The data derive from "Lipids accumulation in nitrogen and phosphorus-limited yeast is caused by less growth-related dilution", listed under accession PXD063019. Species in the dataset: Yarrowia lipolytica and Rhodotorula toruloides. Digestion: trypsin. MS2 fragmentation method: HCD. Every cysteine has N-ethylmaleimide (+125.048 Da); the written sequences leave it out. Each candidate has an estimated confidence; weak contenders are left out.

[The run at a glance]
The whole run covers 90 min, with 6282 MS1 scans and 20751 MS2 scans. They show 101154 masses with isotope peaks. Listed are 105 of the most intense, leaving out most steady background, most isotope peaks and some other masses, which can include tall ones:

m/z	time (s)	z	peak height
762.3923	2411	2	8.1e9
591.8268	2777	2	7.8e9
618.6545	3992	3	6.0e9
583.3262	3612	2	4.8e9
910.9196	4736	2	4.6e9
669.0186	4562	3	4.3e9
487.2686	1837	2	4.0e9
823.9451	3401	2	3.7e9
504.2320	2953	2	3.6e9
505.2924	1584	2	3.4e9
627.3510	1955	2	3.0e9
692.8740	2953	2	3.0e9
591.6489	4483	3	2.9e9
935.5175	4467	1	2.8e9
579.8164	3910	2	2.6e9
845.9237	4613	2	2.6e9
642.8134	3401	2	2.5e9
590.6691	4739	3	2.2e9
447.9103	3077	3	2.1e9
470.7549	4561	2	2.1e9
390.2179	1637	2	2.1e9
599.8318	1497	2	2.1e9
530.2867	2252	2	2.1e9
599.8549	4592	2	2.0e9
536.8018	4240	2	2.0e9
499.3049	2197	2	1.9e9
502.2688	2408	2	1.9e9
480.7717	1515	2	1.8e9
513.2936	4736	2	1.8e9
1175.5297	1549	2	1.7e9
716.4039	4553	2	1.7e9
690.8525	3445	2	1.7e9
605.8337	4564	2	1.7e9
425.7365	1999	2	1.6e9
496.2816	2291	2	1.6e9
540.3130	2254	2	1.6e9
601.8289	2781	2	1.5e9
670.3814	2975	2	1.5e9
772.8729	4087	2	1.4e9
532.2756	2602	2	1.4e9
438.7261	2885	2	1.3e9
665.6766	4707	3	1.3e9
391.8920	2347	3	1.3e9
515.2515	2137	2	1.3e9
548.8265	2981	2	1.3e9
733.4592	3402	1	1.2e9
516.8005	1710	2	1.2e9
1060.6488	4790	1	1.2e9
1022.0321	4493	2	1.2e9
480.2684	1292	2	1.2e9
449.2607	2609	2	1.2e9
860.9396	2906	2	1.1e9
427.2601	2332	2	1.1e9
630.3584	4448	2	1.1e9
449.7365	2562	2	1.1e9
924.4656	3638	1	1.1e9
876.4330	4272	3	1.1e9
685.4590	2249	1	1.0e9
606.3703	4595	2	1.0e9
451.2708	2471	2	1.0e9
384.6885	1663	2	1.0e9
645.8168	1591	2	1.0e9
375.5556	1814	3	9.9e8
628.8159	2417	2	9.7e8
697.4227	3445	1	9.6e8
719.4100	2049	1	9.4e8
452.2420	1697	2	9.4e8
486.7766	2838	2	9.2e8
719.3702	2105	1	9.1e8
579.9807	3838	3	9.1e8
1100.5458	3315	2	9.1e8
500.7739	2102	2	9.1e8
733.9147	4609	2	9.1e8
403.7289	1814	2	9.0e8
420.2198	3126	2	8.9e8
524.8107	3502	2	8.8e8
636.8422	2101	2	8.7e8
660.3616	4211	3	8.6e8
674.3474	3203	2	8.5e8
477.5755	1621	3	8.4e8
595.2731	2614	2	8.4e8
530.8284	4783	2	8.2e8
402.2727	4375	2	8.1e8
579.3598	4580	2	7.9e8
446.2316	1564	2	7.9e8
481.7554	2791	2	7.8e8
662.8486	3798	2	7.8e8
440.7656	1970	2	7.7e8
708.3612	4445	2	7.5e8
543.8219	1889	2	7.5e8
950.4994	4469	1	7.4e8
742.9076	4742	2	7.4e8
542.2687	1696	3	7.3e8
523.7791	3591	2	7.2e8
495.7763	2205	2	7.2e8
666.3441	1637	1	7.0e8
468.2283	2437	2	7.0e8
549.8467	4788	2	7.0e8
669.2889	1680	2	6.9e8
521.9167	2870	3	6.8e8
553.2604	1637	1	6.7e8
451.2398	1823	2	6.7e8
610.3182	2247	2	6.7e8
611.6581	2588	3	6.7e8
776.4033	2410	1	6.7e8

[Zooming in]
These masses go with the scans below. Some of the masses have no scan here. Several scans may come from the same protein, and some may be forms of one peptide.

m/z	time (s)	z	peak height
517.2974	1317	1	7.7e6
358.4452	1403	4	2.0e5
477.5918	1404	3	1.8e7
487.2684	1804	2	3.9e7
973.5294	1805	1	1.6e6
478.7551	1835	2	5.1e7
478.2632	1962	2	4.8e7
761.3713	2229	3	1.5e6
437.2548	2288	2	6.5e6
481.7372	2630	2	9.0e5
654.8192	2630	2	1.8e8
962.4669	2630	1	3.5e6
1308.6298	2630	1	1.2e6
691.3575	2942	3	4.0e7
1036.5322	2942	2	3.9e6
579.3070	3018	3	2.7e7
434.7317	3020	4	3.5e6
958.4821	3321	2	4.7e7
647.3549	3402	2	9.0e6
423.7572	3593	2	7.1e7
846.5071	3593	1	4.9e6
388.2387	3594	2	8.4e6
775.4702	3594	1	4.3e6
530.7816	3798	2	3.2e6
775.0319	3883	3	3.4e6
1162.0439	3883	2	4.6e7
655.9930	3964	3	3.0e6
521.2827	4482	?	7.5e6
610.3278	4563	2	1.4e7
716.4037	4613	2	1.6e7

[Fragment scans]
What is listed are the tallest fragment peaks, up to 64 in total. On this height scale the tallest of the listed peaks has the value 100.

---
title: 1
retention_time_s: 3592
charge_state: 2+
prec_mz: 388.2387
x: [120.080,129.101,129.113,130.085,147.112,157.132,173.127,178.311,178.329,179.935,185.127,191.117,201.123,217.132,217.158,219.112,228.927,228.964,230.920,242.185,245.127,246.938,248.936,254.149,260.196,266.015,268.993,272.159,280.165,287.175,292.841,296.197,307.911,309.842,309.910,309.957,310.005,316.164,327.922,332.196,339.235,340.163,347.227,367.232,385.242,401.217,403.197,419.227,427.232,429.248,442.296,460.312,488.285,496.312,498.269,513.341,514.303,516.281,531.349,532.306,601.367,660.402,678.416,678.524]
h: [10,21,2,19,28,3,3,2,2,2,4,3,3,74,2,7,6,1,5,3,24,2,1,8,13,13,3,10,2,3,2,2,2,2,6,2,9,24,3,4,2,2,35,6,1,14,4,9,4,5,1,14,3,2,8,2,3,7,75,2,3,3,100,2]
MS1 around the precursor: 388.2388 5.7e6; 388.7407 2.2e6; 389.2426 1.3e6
Fragment assignments: 678.416 y6, 531.349 y5, 217.132 a2, 347.227 y3, 147.112 y1, 245.127 b2, 316.164 b3, 129.101 y1-18, 130.085 y1-17, 460.312 y4, 260.196 y2, 120.080 immonium F, 272.159 AIS internal, 419.227 FAIS internal, 254.149 AIS-18 internal, 498.269 b5-18, 219.112 FA internal, 516.281 b5, 429.248 b4, 185.127 AI internal, 332.196 FAI internal, 173.127 IS-28 internal, 191.117 FA-28 internal, 201.123 IS internal, 242.185 y2-18, 660.402 y6-18, 157.132 AI-28 internal, 488.285 a5, 513.341 y5-18, 385.242 AISL internal
Interpretation: PFAISLK
Conf.: 0.99
Next best: none

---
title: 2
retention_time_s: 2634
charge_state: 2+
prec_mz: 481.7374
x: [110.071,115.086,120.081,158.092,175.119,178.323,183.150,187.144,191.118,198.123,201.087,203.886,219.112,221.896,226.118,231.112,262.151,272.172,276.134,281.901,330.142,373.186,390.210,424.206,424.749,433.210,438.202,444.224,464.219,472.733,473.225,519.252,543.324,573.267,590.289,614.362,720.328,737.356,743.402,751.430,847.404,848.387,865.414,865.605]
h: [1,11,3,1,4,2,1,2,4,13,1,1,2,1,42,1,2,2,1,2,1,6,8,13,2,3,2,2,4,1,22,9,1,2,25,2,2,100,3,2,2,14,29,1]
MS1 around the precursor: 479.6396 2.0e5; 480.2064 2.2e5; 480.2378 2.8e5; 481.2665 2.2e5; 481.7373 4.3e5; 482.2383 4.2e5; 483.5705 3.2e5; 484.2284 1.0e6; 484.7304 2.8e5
Fragment assignments: 737.356 y6, 226.118 b2, 865.414 y7, 590.289 y5, 473.225 parent-17^2+, 848.387 y7-17, 424.206 y7-18^2+, 198.123 a2, 519.252 y4, 390.210 y3, 373.186 b3, 175.119 y1, 191.118 FA-28 internal, 120.081 immonium F, 433.210 y7^2+, 847.404 y7-18, 262.151 y2, 720.328 y6-17, 219.112 FA internal, 573.267 b5, 444.224 b4, 472.733 parent-18^2+, 276.134 QF internal, 158.092 y1-17, 201.087 AE internal
Interpretation: PQFAEQSR
Conf.: 0.99
Next best: none

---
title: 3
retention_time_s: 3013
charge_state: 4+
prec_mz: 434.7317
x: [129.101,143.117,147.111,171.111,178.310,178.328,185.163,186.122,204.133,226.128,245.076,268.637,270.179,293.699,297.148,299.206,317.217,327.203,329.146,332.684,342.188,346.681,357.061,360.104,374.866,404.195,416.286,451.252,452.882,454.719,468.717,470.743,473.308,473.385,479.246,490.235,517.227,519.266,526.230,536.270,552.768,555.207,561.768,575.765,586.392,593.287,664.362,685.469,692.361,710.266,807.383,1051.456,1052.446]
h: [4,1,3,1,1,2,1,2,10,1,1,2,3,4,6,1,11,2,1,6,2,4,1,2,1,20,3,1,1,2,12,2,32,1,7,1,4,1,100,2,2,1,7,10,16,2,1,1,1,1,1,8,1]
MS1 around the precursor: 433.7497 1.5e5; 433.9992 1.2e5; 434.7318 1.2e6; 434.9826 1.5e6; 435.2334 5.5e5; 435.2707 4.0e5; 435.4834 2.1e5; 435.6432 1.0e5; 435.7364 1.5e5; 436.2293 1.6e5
Fragment assignments: 526.230 b10^2+, 473.308 y5, 404.195 b8^2+, 586.392 y6, 468.717 b9^2+, 317.217 y3, 575.765 b11^2+, 204.133 y2, 1051.456 b10, 479.246 b4, 297.148 b6^2+, 346.681 b7^2+, 129.101 y1-18, 517.227 b10-18^2+, 293.699 y6^2+, 147.111 y1, 416.286 y4, 270.179 VIG internal, 360.104 DED internal, 186.122 y2-18, 536.270 b5, 342.188 b3, 593.287 b6, 327.203 GVLG internal, 268.637 b5^2+, 692.361 b7, 664.362 a7, 245.076 DE internal, 807.383 b8, 329.146 GGVD internal, 299.206 y3-18, 143.117 IG-28 internal, 451.252 a4, 171.111 IG internal
Interpretation: RNAHGGVDEDVIGVLGK
Conf.: 0.99
Next best: none

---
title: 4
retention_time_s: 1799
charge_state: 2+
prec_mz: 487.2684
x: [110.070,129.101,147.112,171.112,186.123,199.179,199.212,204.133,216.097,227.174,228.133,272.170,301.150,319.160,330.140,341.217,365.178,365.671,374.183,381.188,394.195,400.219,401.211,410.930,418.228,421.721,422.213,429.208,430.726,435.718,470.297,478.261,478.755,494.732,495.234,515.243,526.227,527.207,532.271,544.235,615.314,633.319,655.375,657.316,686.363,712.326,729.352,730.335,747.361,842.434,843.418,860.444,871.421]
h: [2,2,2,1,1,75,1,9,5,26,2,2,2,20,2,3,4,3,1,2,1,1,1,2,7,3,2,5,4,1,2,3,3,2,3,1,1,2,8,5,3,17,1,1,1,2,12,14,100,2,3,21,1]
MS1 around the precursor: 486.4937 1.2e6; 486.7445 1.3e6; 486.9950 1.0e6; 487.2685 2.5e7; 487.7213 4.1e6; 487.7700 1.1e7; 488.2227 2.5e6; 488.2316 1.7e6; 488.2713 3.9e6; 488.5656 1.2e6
Fragment assignments: 747.361 y7, 199.179 a2, 227.174 b2, 860.444 y8, 319.160 y3, 633.319 y6, 730.335 y7-17, 729.352 y7-18, 204.133 y2, 532.271 y5, 418.228 y4, 216.097 NT internal, 429.208 NTNV internal, 365.178 y7-18^2+, 430.726 y8^2+, 843.418 y8-17, 341.217 b3, 478.261 parent-18^2+, 421.721 y8-18^2+, 478.755 parent-17^2+, 365.671 y7-17^2+, 422.213 y8-17^2+, 129.101 y1-18, 330.140 NTN internal, 842.434 y8-18, 228.133 LN internal, 147.112 y1, 301.150 y3-18, 186.123 y2-18, 374.183 y7^2+, 655.375 b6, 400.219 y4-18, 515.243 y5-17
Interpretation: LLNTNVDGK
Conf.: 0.99
Next best: none

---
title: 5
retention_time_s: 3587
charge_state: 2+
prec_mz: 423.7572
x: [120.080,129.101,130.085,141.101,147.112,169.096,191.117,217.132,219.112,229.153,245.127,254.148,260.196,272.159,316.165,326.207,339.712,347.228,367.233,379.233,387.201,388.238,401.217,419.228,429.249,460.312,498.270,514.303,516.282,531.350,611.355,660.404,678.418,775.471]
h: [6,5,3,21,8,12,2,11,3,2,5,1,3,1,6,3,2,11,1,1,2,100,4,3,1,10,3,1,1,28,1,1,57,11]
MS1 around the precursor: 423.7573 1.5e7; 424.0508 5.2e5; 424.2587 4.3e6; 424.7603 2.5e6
Against scan 1, the neutral mass is about 71.04 Da heavier. The two peak together, so the shorter may have broken off the longer in the ion source. Shared peaks include that scan's y1, y2, y3, y4, y5 and y6. Shifted by that mass: scan 1's b2 to 316.165 (b3 here), b3 to 387.201 (b4 here).
Fragment assignments: 388.238 y7^2+, 678.418 y6, 531.350 y5, 141.101 a2, 169.096 b2, 775.471 y7, 217.132 PF-28 internal, 347.228 y3, 460.312 y4, 147.112 y1, 120.080 immonium F, 316.165 b3, 245.127 PF internal, 129.101 y1-18, 130.085 y1-17, 260.196 y2, 419.228 FAIS internal, 219.112 FA internal, 339.712 y6^2+, 191.117 FA-28 internal, 387.201 b4, 272.159 AIS internal, 429.249 PFAI internal, 516.282 PFAIS internal, 379.233 y7-18^2+, 254.148 AIS-18 internal, 660.404 y6-18
Interpretation: APFAISLK
Conf.: 0.99
Next best: none

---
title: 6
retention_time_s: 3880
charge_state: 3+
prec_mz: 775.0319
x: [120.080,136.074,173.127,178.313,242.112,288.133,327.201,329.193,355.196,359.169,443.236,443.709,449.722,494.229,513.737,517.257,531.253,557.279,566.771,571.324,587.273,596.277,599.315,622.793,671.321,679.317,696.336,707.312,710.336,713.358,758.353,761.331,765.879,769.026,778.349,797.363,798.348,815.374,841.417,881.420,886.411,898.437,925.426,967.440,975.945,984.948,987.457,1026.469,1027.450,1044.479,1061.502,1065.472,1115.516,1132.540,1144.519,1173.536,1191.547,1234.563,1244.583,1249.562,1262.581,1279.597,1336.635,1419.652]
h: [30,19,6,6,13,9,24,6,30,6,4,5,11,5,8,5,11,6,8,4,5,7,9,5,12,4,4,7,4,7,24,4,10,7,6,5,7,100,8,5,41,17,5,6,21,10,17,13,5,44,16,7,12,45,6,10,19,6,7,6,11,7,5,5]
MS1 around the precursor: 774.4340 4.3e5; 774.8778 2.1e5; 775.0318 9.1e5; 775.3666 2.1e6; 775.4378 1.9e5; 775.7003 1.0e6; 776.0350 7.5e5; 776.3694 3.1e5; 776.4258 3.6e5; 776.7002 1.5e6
Fragment assignments: 815.374 y8, 1132.540 b11, 1044.479 y11, 886.411 y9, 120.080 immonium F, 355.196 b4, 327.201 a4, 758.353 y7, 975.945 y19-18^2+, 1191.547 y12, 136.074 immonium Y, 898.437 b9, 987.457 y10, 1061.502 b10, 1026.469 y11-18, 242.112 b3, 1115.516 b11-17, 671.321 y6, 1262.581 y13, 1173.536 y12-18, 984.948 y19^2+, 599.315 b6, 841.417 b8, 513.737 y11-18^2+, 707.312 PFNQGY internal, 769.026 parent-18^3+, 798.348 y8-17, 596.277 y12^2+, 713.358 b7, 1244.583 y13-18, 1279.597 b12, 329.193 y3, 359.169 PFN internal, 557.279 y5, 881.420 b9-17, 1336.635 b13, 1027.450 y11-17, 797.363 y8-18, 587.273 y12-18^2+, 494.229 y10^2+, 622.793 y13-18^2+, 443.709 y9^2+, 443.236 y4, 571.324 a6, 696.336 b7-17
Interpretation: PSGLPFNQGYAFGTAGSNNNGPR
Conf.: 0.99
Next best: none

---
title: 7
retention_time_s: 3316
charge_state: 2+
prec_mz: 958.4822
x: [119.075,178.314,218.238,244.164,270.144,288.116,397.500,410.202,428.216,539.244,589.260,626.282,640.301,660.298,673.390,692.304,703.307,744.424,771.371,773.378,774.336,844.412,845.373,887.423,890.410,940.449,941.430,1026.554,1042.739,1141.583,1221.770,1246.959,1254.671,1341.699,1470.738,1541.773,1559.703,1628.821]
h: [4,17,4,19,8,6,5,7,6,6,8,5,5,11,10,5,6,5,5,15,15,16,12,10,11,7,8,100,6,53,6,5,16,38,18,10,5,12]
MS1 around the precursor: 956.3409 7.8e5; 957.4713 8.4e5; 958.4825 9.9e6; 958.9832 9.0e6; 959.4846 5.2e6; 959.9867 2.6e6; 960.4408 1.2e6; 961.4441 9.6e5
Fragment assignments: 1026.554 y10, 1141.583 y11, 1341.699 y13, 244.164 y2, 1470.738 y14, 1254.671 y12, 1628.821 y16, 890.410 b9, 673.390 y6, 1541.773 y15, 270.144 b3-18, 428.216 b5-18, 744.424 y7, 1559.703 b16
Interpretation: TSVSAESLDPNAATQSLPK
Conf.: 0.99
Next best: none

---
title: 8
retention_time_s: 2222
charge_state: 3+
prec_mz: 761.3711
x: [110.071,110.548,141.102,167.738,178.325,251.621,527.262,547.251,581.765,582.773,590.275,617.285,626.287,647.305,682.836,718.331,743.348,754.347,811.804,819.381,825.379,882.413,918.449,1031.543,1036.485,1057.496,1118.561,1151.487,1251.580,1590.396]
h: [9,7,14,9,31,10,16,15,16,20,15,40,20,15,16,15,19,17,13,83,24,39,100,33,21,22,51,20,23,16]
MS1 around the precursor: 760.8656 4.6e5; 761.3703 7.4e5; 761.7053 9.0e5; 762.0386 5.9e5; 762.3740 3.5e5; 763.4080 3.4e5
Fragment assignments: 918.449 y8, 819.381 y7, 1118.561 y10, 617.285 b13-18^2+, 882.413 b9, 1031.543 y9, 825.379 b8, 1251.580 b13, 1057.496 y20^2+, 1036.485 b11, 582.773 b12^2+, 626.287 b13^2+, 754.347 b7, 682.836 b14^2+, 590.275 y5, 718.331 y6, 141.102 a2, 110.071 immonium H
Interpretation: APPTHSYAGPGQSLVTQQGEEK
Conf.: 0.99
Next best: none

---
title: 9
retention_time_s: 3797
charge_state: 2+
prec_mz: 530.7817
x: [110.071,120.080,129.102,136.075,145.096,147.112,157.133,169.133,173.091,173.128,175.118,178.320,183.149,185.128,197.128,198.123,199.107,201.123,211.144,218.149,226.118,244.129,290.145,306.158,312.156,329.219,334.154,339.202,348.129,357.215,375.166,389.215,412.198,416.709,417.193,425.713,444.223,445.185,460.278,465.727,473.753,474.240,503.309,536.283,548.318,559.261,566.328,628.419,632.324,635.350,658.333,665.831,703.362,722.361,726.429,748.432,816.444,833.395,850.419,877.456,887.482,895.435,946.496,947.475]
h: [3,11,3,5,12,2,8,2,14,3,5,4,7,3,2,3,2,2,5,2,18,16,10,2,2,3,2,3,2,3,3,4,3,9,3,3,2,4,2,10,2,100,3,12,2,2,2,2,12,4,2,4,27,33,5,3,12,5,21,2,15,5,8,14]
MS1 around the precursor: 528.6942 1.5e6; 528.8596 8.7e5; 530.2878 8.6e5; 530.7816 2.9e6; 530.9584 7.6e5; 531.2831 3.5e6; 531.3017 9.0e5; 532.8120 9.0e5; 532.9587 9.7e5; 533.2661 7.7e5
Fragment assignments: 474.240 y7^2+, 722.361 y5, 850.419 y6, 226.118 PQ internal, 947.475 y7, 536.283 y4, 120.080 immonium F, 465.727 y7-17^2+, 290.145 y2, 183.149 a2, 175.118 y1, 211.144 b2, 833.395 y6-17, 389.215 y3, 412.198 PQW internal, 425.713 y6^2+, 339.202 b3, 198.123 PQ-28 internal, 658.333 PQWFV internal, 334.154 WF internal, 559.261 PQWF internal, 306.158 WF-28 internal
Interpretation: IPQWFVN(+0.98)R
Conf.: 0.99
Next best: none

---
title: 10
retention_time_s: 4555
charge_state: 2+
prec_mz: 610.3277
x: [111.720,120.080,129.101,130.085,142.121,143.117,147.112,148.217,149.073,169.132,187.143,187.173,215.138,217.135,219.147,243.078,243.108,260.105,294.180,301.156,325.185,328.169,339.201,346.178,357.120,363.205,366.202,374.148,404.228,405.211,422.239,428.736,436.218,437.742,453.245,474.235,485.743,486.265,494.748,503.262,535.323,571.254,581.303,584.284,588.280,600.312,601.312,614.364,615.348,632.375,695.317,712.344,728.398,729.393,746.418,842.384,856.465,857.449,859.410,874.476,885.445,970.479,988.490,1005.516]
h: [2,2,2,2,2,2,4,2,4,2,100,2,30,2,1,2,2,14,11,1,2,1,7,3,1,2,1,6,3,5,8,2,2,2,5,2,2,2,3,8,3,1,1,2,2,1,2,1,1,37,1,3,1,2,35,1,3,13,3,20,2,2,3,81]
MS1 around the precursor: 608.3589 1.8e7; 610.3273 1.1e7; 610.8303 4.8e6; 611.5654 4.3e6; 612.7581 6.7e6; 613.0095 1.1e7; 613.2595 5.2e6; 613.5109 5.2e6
Fragment assignments: 187.143 a2, 1005.516 y8, 632.375 y5, 746.418 y6, 215.138 b2, 874.476 y7, 260.105 MQ internal, 857.449 y7-17, 294.180 y2, 422.239 y3, 503.262 y8^2+, 339.201 PLQ internal, 374.148 MQN internal, 405.211 y3-17, 453.245 QNPL internal, 147.112 y1, 988.490 y8-17, 404.228 y3-18, 494.748 y8-17^2+, 535.323 y4, 346.178 b3, 729.393 y6-17, 243.108 QN internal, 129.101 y1-18, 588.280 b5, 325.185 NPL internal, 120.080 immonium F, 437.742 y7^2+, 130.085 y1-17, 474.235 b4, 571.254 b5-17, 615.348 y5-17, 328.169 b3-18
Interpretation: TIMQNPLQFK
Conf.: 0.99
Next best: none

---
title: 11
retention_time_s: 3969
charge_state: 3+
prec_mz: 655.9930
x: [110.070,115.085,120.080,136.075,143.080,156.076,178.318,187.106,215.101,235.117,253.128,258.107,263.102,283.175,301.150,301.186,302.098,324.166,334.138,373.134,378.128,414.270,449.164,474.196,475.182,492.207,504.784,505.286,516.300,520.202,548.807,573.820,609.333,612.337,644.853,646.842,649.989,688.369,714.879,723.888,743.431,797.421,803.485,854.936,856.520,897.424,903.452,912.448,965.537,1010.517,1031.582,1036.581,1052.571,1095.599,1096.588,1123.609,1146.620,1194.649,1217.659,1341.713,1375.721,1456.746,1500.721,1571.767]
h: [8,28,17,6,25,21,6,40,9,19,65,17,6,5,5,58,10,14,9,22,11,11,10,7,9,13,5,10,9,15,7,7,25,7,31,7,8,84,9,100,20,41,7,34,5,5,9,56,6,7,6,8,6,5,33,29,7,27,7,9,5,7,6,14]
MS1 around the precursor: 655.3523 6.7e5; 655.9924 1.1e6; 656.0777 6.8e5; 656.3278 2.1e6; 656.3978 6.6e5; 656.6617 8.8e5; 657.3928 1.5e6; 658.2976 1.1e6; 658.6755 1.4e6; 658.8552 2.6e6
Fragment assignments: 723.888 y14^2+, 688.369 y13^2+, 253.128 y2, 912.448 y17^2+, 797.421 y15^2+, 854.936 y16^2+, 644.853 y12^2+, 115.085 a2, 609.333 y11^2+, 143.080 b2, 373.134 b4, 156.076 y1, 235.117 y2-18, 120.080 immonium F, 258.107 b3, 520.202 b5, 324.166 y3, 492.207 a5, 378.128 DDF internal, 449.164 ADDF internal, 302.098 ADD internal, 334.138 DFA internal, 516.300 y9^2+, 903.452 y17-18^2+, 714.879 y14-18^2+, 110.070 immonium H, 649.989 parent-18^3+, 1146.620 y10, 573.820 y10^2+, 1217.659 y11, 803.485 y7, 263.102 DF internal, 1031.582 y9, 301.150 ASAA internal, 897.424 b18-17^2+, 1375.721 y13
Interpretation: AADDFASAADLDRPIIAPH
Conf.: 0.99
Next best: none

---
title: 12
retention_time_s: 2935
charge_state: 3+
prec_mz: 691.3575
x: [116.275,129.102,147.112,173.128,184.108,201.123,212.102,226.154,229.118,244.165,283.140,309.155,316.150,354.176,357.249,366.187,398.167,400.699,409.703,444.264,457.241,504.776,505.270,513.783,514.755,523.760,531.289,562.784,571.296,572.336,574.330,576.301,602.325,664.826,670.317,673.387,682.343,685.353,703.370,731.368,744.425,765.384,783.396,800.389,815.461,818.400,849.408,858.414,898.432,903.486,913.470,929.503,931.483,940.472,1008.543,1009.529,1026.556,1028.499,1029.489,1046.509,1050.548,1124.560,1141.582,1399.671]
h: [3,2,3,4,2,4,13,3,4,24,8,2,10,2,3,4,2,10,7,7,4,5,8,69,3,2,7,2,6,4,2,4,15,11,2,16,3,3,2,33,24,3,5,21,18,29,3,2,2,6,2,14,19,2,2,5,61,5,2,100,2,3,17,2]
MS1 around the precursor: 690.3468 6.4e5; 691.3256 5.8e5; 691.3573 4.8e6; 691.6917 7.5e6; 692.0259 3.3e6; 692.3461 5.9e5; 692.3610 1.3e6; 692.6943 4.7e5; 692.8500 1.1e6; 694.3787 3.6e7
Against scan 7, the neutral mass is about 156.10 Da heavier. Shared peaks include scan 7's y2, y6, y7, y10 and y11. Shifted by that mass: that scan's b9 to 1046.509 (b10 here).
Fragment assignments: 1046.509 b10, 513.783 y10^2+, 1026.556 y10, 731.368 b7, 818.400 b8, 244.165 y2, 744.425 y7, 800.389 b8-18, 931.483 b9, 815.461 y8, 1141.582 y11, 673.387 y6, 602.325 b6, 929.503 y9, 212.102 PN internal, 664.826 b13^2+, 400.699 b8-18^2+, 316.150 SLD internal, 505.270 y10-17^2+, 283.140 PNA internal, 409.703 b8^2+, 531.289 b5, 903.486 a9, 571.296 y11^2+, 1009.529 y10-17, 1028.499 b10-18, 504.776 y10-18^2+, 201.123 SL internal, 572.336 y5, 457.241 b9-18^2+, 366.187 b7^2+, 173.128 SL-28 internal, 229.118 LD internal, 226.154 y2-18, 1124.560 y11-17, 147.112 y1, 514.755 b10-18^2+, 357.249 y3, 849.408 b17-18^2+, 685.353 parent-18^3+, 562.784 y11-17^2+, 1399.671 b14, 523.760 b10^2+, 354.176 PNAA internal, 1008.543 y10-18, 858.414 b17^2+, 1029.489 b10-17, 398.167 DPNA internal, 913.470 b9-18, 703.370 a7, 184.108 PN-28 internal, 574.330 a6, 129.102 y1-18
Interpretation: RTSVSAESLDPNAATQSLPK
Conf.: 0.99
Next best: none

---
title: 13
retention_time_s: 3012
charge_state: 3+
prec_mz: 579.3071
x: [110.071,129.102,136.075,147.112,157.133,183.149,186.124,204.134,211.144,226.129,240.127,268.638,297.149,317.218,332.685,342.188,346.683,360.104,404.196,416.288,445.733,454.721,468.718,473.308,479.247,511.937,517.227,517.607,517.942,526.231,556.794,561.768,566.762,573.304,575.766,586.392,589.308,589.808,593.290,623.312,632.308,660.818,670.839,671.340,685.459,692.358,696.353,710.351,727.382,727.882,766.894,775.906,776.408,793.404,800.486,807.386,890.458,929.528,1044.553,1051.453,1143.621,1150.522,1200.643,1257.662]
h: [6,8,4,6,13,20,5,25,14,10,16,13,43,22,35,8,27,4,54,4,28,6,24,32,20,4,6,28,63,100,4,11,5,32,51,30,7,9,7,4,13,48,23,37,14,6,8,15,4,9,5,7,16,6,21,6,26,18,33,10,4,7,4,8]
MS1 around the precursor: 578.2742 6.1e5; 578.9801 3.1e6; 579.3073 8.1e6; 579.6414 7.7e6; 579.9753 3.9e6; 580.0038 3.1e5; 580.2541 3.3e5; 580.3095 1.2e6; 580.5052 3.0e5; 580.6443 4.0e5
Same neutral mass as scan 3, at another charge and at about the same time. The peaks in common include scan 3's b10^2+, b11^2+, y1, y2, y3, y4, y5 and y6.
Fragment assignments: 526.231 b10^2+, 404.196 b8^2+, 575.766 b11^2+, 660.818 b13^2+, 297.149 b6^2+, 1044.553 y10, 573.304 parent-18^3+, 473.308 y5, 586.392 y6, 346.683 b7^2+, 204.134 y2, 468.718 b9^2+, 317.218 y3, 800.486 y8, 479.247 b4, 929.528 y9, 240.127 b4^2+, 710.351 b14^2+, 685.459 y7, 268.638 b5^2+, 632.308 b12^2+, 1051.453 b10, 129.102 y1-18, 342.188 b3, 1257.662 y13, 593.290 b6, 1150.522 b11, 692.358 b7, 147.112 y1, 807.386 b8, 110.071 immonium H, 517.227 b10-18^2+, 766.894 b15^2+, 186.124 y2-18, 566.762 b11-18^2+, 360.104 DED internal, 1143.621 y11, 416.288 y4, 1200.643 y12
Interpretation: RNAHGGVDEDVIGVLGK
Conf.: 0.99
Next best: none

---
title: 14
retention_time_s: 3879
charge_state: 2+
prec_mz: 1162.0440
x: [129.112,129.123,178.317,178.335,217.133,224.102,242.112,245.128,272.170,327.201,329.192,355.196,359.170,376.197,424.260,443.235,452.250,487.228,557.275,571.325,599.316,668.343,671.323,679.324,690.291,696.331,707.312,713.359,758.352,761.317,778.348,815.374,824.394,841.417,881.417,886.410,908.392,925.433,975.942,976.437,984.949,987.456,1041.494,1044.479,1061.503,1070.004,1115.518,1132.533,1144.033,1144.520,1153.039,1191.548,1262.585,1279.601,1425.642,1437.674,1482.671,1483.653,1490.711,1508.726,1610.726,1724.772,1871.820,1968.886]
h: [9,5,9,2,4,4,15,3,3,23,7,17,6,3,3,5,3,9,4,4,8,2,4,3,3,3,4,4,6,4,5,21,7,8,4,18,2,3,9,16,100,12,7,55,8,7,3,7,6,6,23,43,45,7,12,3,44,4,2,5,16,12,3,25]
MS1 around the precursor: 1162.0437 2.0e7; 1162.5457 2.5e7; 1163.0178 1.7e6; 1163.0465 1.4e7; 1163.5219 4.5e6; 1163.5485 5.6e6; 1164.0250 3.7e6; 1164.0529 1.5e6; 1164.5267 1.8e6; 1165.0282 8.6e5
The same neutral mass as scan 6, at another charge and at about the same time. The peaks in common include that scan's y7, y8, y9, y10, y11, y12, y13 and y19^2+.
Fragment assignments: 984.949 y19^2+, 1044.479 y11, 1262.585 y13, 1482.671 y15, 1191.548 y12, 1968.886 y19, 1153.039 parent-18^2+, 327.201 a4, 815.374 y8, 886.410 y9, 355.196 b4, 1610.726 y16, 976.437 y19-17^2+, 242.112 b3, 1425.642 y14, 987.456 y10, 1724.772 y17, 487.228 PFNQ internal, 129.112 immonium R, 975.942 y19-18^2+, 841.417 b8, 1061.503 b10, 599.316 b6, 1041.494 y20^2+, 329.192 y3, 1132.533 b11, 824.394 b8-17, 1279.601 b12, 1070.004 y21^2+, 359.170 PFN internal, 758.352 y7, 1508.726 b15, 443.235 y4, 713.359 b7, 571.325 a6, 707.312 PFNQGY internal, 881.417 b9-17, 224.102 b3-18, 217.133 PF-28 internal, 671.323 y6, 557.275 y5, 272.170 y2, 696.331 b7-17, 245.128 PF internal, 1437.674 b14, 1871.820 y18, 1115.518 b11-17, 452.250 b5, 1490.711 b15-18
Interpretation: PSGLPFNQGYAFGTAGSNNNGPR
Conf.: 0.99
Next best: none

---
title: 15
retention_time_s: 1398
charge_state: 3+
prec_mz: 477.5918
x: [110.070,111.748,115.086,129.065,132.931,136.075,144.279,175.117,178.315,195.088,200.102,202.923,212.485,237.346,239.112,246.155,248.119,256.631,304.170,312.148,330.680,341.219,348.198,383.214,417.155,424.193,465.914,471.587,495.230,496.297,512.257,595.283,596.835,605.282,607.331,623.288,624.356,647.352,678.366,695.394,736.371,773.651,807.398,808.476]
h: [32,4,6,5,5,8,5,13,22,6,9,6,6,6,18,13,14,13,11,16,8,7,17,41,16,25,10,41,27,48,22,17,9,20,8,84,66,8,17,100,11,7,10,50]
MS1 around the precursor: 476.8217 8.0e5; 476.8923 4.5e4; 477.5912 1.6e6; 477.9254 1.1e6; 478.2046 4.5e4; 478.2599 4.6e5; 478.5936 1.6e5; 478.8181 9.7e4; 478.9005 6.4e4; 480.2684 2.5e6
Fragment assignments: 695.394 y6, 623.288 b6, 624.356 y5, 808.476 y7, 496.297 y4, 471.587 parent-18^3+, 383.214 y3, 110.070 immonium H, 495.230 b5, 424.193 b4, 605.282 b6-18, 239.112 b2, 348.198 y6^2+, 678.366 y6-17, 312.148 b6^2+, 248.119 b5^2+, 246.155 y2, 175.117 y1, 736.371 b7, 304.170 y5-17^2+, 200.102 AQ internal, 596.835 y11^2+, 607.331 y5-17, 647.352 y12^2+
Interpretation: HTANAQIAQLHAR
Conf.: 0.99
Next best: none

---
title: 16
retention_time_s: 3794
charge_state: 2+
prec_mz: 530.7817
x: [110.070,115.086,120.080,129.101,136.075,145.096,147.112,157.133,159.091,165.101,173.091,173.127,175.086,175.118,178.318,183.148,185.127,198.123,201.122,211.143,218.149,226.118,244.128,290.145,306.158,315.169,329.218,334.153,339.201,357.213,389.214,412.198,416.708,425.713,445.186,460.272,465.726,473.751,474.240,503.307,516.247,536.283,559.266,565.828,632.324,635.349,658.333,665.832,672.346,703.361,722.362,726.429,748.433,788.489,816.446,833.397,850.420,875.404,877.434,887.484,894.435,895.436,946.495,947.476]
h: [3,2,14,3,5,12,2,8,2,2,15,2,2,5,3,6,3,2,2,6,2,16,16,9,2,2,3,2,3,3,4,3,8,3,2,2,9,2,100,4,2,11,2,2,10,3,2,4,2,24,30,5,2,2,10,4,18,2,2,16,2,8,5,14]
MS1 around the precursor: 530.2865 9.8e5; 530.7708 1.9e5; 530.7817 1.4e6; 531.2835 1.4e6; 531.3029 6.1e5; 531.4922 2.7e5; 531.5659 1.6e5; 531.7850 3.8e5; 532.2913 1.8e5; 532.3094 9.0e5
Same precursor as scan 9 and at about the same time. Shared peaks include scan 9's y2, y3, y4, y5, y6, y6^2+, y7 and y7^2+.
Fragment assignments: 474.240 y7^2+, 722.362 y5, 850.420 y6, 226.118 PQ internal, 120.080 immonium F, 947.476 y7, 536.283 y4, 290.145 y2, 465.726 y7-17^2+, 183.148 a2, 211.143 b2, 175.118 y1, 389.214 y3, 833.397 y6-17, 412.198 PQW internal, 425.713 y6^2+, 339.201 b3, 559.266 PQWF internal, 198.123 PQ-28 internal, 658.333 PQWFV internal, 672.346 b5, 306.158 WF-28 internal, 159.091 immonium W, 334.153 WF internal
Interpretation: IPQWFVN(+0.98)R
Conf.: 0.99
Next best: none

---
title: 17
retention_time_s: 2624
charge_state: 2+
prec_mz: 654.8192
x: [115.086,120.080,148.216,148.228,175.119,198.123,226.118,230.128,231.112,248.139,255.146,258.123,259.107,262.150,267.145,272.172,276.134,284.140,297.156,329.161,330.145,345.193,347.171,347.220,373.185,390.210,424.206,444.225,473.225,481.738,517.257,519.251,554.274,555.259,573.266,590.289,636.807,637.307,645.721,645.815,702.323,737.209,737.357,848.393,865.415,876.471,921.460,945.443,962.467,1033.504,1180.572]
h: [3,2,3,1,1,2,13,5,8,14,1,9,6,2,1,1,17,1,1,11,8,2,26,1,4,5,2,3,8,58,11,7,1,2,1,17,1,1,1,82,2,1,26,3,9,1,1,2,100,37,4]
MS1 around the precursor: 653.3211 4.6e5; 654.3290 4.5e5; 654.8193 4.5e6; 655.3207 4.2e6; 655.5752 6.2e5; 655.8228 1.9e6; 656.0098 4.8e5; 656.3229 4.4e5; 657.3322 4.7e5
Compared with scan 2, the neutral mass is about 346.16 Da heavier. The two peak together, so the shorter may have broken off the longer in the ion source. Recurring here: scan 2's y1, y2, y3, y4, y5, y6 and y7.
Fragment assignments: 962.467 y8, 645.815 parent-18^2+, 481.738 y8^2+, 1033.504 y9, 347.171 b3, 737.357 y6, 276.134 b2, 590.289 y5, 248.139 a2, 226.118 PQ internal, 517.257 y9^2+, 329.161 b3-18, 258.123 b2-18, 865.415 y7, 330.145 b3-17, 473.225 y8-17^2+, 519.251 y4, 259.107 b2-17, 390.210 y3, 373.185 y3-17, 1180.572 y10, 444.225 b4, 848.393 y7-17, 555.259 b5-17, 262.150 y2, 945.443 y8-17, 702.323 b6-17, 120.080 immonium F, 424.206 y7-18^2+, 198.123 PQ-28 internal, 297.156 APQ internal, 573.266 y5-17, 554.274 b5-18, 175.119 y1
Interpretation: QFAPQFAEQSR
Conf.: 0.99
Next best: none

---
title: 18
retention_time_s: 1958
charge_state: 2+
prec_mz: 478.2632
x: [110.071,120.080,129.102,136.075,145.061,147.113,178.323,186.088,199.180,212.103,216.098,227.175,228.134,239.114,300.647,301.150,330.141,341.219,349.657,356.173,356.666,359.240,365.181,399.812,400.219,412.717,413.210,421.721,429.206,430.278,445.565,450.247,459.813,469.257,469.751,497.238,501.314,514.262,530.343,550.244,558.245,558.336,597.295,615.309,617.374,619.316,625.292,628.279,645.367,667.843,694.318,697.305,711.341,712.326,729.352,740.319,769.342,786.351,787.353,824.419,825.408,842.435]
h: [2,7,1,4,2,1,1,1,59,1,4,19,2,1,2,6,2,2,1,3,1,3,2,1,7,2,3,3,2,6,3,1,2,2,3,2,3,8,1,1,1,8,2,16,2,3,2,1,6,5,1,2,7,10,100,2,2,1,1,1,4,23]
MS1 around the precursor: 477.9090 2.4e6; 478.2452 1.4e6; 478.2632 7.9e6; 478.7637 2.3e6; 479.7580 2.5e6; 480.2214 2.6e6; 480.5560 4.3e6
Relative to scan 4, the neutral mass is about 18.01 Da lighter. Shared peaks include scan 4's b2, b3 and y1. Shifted by that mass: scan 4's y3 to 301.150, y4 to 400.219, y5 to 514.262, y6 to 615.309, y7 to 729.352.
Fragment assignments: 729.352 y7, 199.180 a2, 842.435 y8, 227.175 b2, 615.309 y6, 712.326 y7-17, 514.262 y5, 711.341 y7-18, 400.219 y4, 301.150 y3, 825.408 y8-17, 216.098 NT internal, 356.173 y7-18^2+, 413.210 y8-17^2+, 469.751 parent-17^2+, 421.721 y8^2+, 412.717 y8-18^2+, 497.238 y5-17, 341.219 b3, 429.206 NTNV internal, 228.134 LN internal, 330.141 NTN internal, 365.181 y7^2+, 469.257 parent-18^2+, 597.295 y6-18, 129.102 y1-18, 356.666 y7-17^2+, 147.113 y1, 824.419 y8-18
Interpretation: LLNTNVD(-18.01)GK
Conf.: 0.90
Next best: none

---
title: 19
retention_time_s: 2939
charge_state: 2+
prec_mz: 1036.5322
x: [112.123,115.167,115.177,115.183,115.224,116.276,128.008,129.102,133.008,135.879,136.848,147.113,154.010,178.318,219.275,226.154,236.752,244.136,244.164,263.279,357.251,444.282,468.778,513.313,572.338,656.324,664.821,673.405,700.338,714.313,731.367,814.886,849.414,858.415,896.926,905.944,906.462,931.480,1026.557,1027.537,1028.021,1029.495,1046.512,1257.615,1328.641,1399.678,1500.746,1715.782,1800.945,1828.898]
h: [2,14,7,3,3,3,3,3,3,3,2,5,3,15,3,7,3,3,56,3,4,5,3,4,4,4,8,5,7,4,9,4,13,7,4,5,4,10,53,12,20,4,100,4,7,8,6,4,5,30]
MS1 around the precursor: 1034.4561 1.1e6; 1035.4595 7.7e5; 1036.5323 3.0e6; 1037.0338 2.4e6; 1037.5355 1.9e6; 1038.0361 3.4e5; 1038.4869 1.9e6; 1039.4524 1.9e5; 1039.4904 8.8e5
Same neutral mass as scan 12, in a different charge state and at about the same time. The peaks in common include that scan's b13^2+, b14, b17^2+, y1, y2, y3, y5 and y10.
Fragment assignments: 1046.512 b10, 244.164 y2, 1026.557 y10, 1828.898 b18, 1028.021 parent-17^2+, 849.414 b17-18^2+, 1027.537 parent-18^2+, 931.480 b9, 731.367 b7, 1399.678 b14, 664.821 b13^2+, 1328.641 b13, 700.338 b14^2+, 858.415 b17^2+, 226.154 y2-18, 1500.746 b15, 147.113 y1, 444.282 y4, 905.944 b18-18^2+, 357.251 y3, 1029.495 b10-17, 814.886 b16^2+, 656.324 b13-17^2+, 1257.615 b12, 572.338 y5, 129.102 y1-18
Interpretation: RTSVSAESLDPNAATQSLPK
Conf.: 0.99
Next best: none

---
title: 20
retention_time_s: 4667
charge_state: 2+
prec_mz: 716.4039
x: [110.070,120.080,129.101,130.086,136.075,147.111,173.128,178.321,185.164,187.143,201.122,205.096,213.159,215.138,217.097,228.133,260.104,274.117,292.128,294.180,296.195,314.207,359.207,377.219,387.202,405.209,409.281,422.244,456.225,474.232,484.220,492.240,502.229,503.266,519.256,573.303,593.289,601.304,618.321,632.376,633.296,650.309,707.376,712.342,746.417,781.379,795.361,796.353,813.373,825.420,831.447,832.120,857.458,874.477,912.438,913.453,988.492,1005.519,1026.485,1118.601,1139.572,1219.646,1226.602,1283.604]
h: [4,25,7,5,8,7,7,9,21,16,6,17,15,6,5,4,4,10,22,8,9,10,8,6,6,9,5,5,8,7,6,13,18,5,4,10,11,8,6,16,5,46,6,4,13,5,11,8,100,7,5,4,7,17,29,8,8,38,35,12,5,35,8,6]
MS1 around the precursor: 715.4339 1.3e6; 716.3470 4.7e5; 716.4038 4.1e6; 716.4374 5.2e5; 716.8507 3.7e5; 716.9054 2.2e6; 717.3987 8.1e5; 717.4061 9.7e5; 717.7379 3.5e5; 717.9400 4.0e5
Against scan 10, this peptide measures about 212.15 Da heavier. Recurring here: scan 10's y1, y2, y5, y6, y7, y8 and y8^2+.
Fragment assignments: 1005.519 y8, 1219.646 y10, 120.080 immonium F, 185.164 a2, 874.477 y7, 632.376 y5, 213.159 b2, 746.417 y6, 1118.601 y9, 314.207 b3, 296.195 b3-18, 405.209 y3-17, 294.180 y2, 988.492 y8-17, 147.111 y1, 857.458 y7-17, 129.101 y1-18, 409.281 b4-18, 130.086 y1-17, 503.266 y8^2+
Interpretation: IVTIMQNPLQFK
Conf.: 0.99
Next best: none

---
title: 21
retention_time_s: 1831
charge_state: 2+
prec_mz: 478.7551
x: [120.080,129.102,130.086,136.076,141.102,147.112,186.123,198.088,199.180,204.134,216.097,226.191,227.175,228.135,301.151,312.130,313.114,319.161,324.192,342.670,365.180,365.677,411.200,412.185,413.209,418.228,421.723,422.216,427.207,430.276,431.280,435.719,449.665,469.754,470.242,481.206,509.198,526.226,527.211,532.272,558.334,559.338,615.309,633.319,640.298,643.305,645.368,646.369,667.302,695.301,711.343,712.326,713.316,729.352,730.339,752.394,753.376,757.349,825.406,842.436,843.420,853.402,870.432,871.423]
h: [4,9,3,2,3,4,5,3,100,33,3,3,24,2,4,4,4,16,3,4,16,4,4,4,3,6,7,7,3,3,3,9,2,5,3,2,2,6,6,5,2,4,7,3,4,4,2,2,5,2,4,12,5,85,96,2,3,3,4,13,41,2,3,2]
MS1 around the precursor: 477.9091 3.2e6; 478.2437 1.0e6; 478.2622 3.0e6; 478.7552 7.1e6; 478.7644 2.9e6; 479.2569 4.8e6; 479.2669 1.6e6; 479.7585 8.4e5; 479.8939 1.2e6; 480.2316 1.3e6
Compared with scan 4, this peptide measures about 17.03 Da lighter. Shared peaks include scan 4's b2, y1, y2, y3, y4, y5 and y6. Moved by the same mass, divided by the ion's charge: scan 4's b3 to 324.192, y7 to 730.339, y7^2+ to 365.677, y8 to 843.420, y8^2+ to 422.216.
Fragment assignments: 199.180 a2, 730.339 y7, 843.420 y8, 204.134 y2, 227.175 b2, 319.161 y3, 712.326 y7-18, 129.102 y1-18, 422.216 y8^2+, 615.309 y6-18, 418.228 y4, 186.123 y2-18, 469.754 parent-18^2+, 532.272 y5, 713.316 y7-17, 365.677 y7^2+, 412.185 N(-17.03)TNV internal, 301.151 y3-18, 147.112 y1, 313.114 N(-17.03)TN internal, 825.406 y8-18, 324.192 b3, 216.097 TN internal, 633.319 y6, 198.088 TN-18 internal, 753.376 b7, 413.209 y8-18^2+, 470.242 parent-17^2+, 130.086 y1-17
Interpretation: LLN(-17.03)TNVDGK
Conf.: 0.90
Next best: none

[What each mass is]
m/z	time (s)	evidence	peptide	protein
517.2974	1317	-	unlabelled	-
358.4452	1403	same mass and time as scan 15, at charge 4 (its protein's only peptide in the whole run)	HTANAQIAQLHAR	Splicing factor subunit (A0A061B1M0) (rests on one peptide)
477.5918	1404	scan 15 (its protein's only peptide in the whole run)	HTANAQIAQLHAR	Splicing factor subunit (A0A061B1M0) (rests on one peptide)
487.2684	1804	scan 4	LLNTNVDGK	40S ribosomal protein s18 (A0A061AEQ7)
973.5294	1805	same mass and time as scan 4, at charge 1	LLNTNVDGK	40S ribosomal protein s18 (A0A061AEQ7)
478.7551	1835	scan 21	LLN(-17.03)TNVDGK	40S ribosomal protein s18 (A0A061AEQ7)
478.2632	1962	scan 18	LLNTNVD(-18.01)GK	40S ribosomal protein s18 (A0A061AEQ7)
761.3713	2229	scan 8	APPTHSYAGPGQSLVTQQGEEK	cAMP-dependent protein kinase regulatory subunit (A0A0K3CD72)
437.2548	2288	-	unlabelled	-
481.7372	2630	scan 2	PQFAEQSR	Ubiquitin carboxyl-terminal hydrolase (A0A0K3CP40)
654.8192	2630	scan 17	QFAPQFAEQSR	Ubiquitin carboxyl-terminal hydrolase (A0A0K3CP40)
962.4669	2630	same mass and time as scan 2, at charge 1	PQFAEQSR	Ubiquitin carboxyl-terminal hydrolase (A0A0K3CP40)
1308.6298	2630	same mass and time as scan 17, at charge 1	QFAPQFAEQSR	Ubiquitin carboxyl-terminal hydrolase (A0A0K3CP40)
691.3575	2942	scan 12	RTSVSAESLDPNAATQSLPK	cAMP-dependent protein kinase regulatory subunit (A0A0K3CD72)
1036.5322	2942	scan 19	RTSVSAESLDPNAATQSLPK	cAMP-dependent protein kinase regulatory subunit (A0A0K3CD72)
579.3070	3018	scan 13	RNAHGGVDEDVIGVLGK	cAMP-dependent protein kinase regulatory subunit (A0A0K3CD72)
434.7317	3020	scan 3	RNAHGGVDEDVIGVLGK	cAMP-dependent protein kinase regulatory subunit (A0A0K3CD72)
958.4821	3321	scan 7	TSVSAESLDPNAATQSLPK	cAMP-dependent protein kinase regulatory subunit (A0A0K3CD72)
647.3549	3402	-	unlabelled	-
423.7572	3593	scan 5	APFAISLK	Ubiquitin carboxyl-terminal hydrolase (A0A0K3CP40)
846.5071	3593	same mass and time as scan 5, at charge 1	APFAISLK	Ubiquitin carboxyl-terminal hydrolase (A0A0K3CP40)
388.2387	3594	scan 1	PFAISLK	Ubiquitin carboxyl-terminal hydrolase (A0A0K3CP40)
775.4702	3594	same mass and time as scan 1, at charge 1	PFAISLK	Ubiquitin carboxyl-terminal hydrolase (A0A0K3CP40)
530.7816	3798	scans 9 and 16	IPQWFVN(+0.98)R	40S ribosomal protein s18 (A0A061AEQ7)
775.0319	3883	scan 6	PSGLPFNQGYAFGTAGSNNNGPR	cAMP-dependent protein kinase regulatory subunit (A0A0K3CD72)
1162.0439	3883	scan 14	PSGLPFNQGYAFGTAGSNNNGPR	cAMP-dependent protein kinase regulatory subunit (A0A0K3CD72)
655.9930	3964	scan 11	AADDFASAADLDRPIIAPH	WD40-repeat-containing domain protein (A0A2T0A7Y7)
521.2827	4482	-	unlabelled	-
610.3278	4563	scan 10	TIMQNPLQFK	40S ribosomal protein s18 (A0A061AEQ7)
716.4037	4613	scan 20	IVTIMQNPLQFK	40S ribosomal protein s18 (A0A061AEQ7)

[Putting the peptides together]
- Scans 1, 2, 5 and 17: 4 peptides of Ubiquitin carboxyl-terminal hydrolase (FGENESH: predicted gene_13.148, A0A0K3CP40). These scans cover residues 2-9 and 177-187 of its 533 residues.
- Scans 3, 6, 7, 8, 12, 13, 14 and 19: 5 peptides of cAMP-dependent protein kinase regulatory subunit (FGENESH: predicted gene_6.472, A0A0K3CD72). These scans cover residues 32-54, 208-227, 300-321 and 439-455 of its 551 residues.
- Scans 4, 9, 10, 16, 18, 20 and 21: 4 peptides of 40S ribosomal protein s18 (FGENESH: predicted gene_2.380, A0A061AEQ7). These scans cover residues 18-26 and 70-89 of its 155 residues.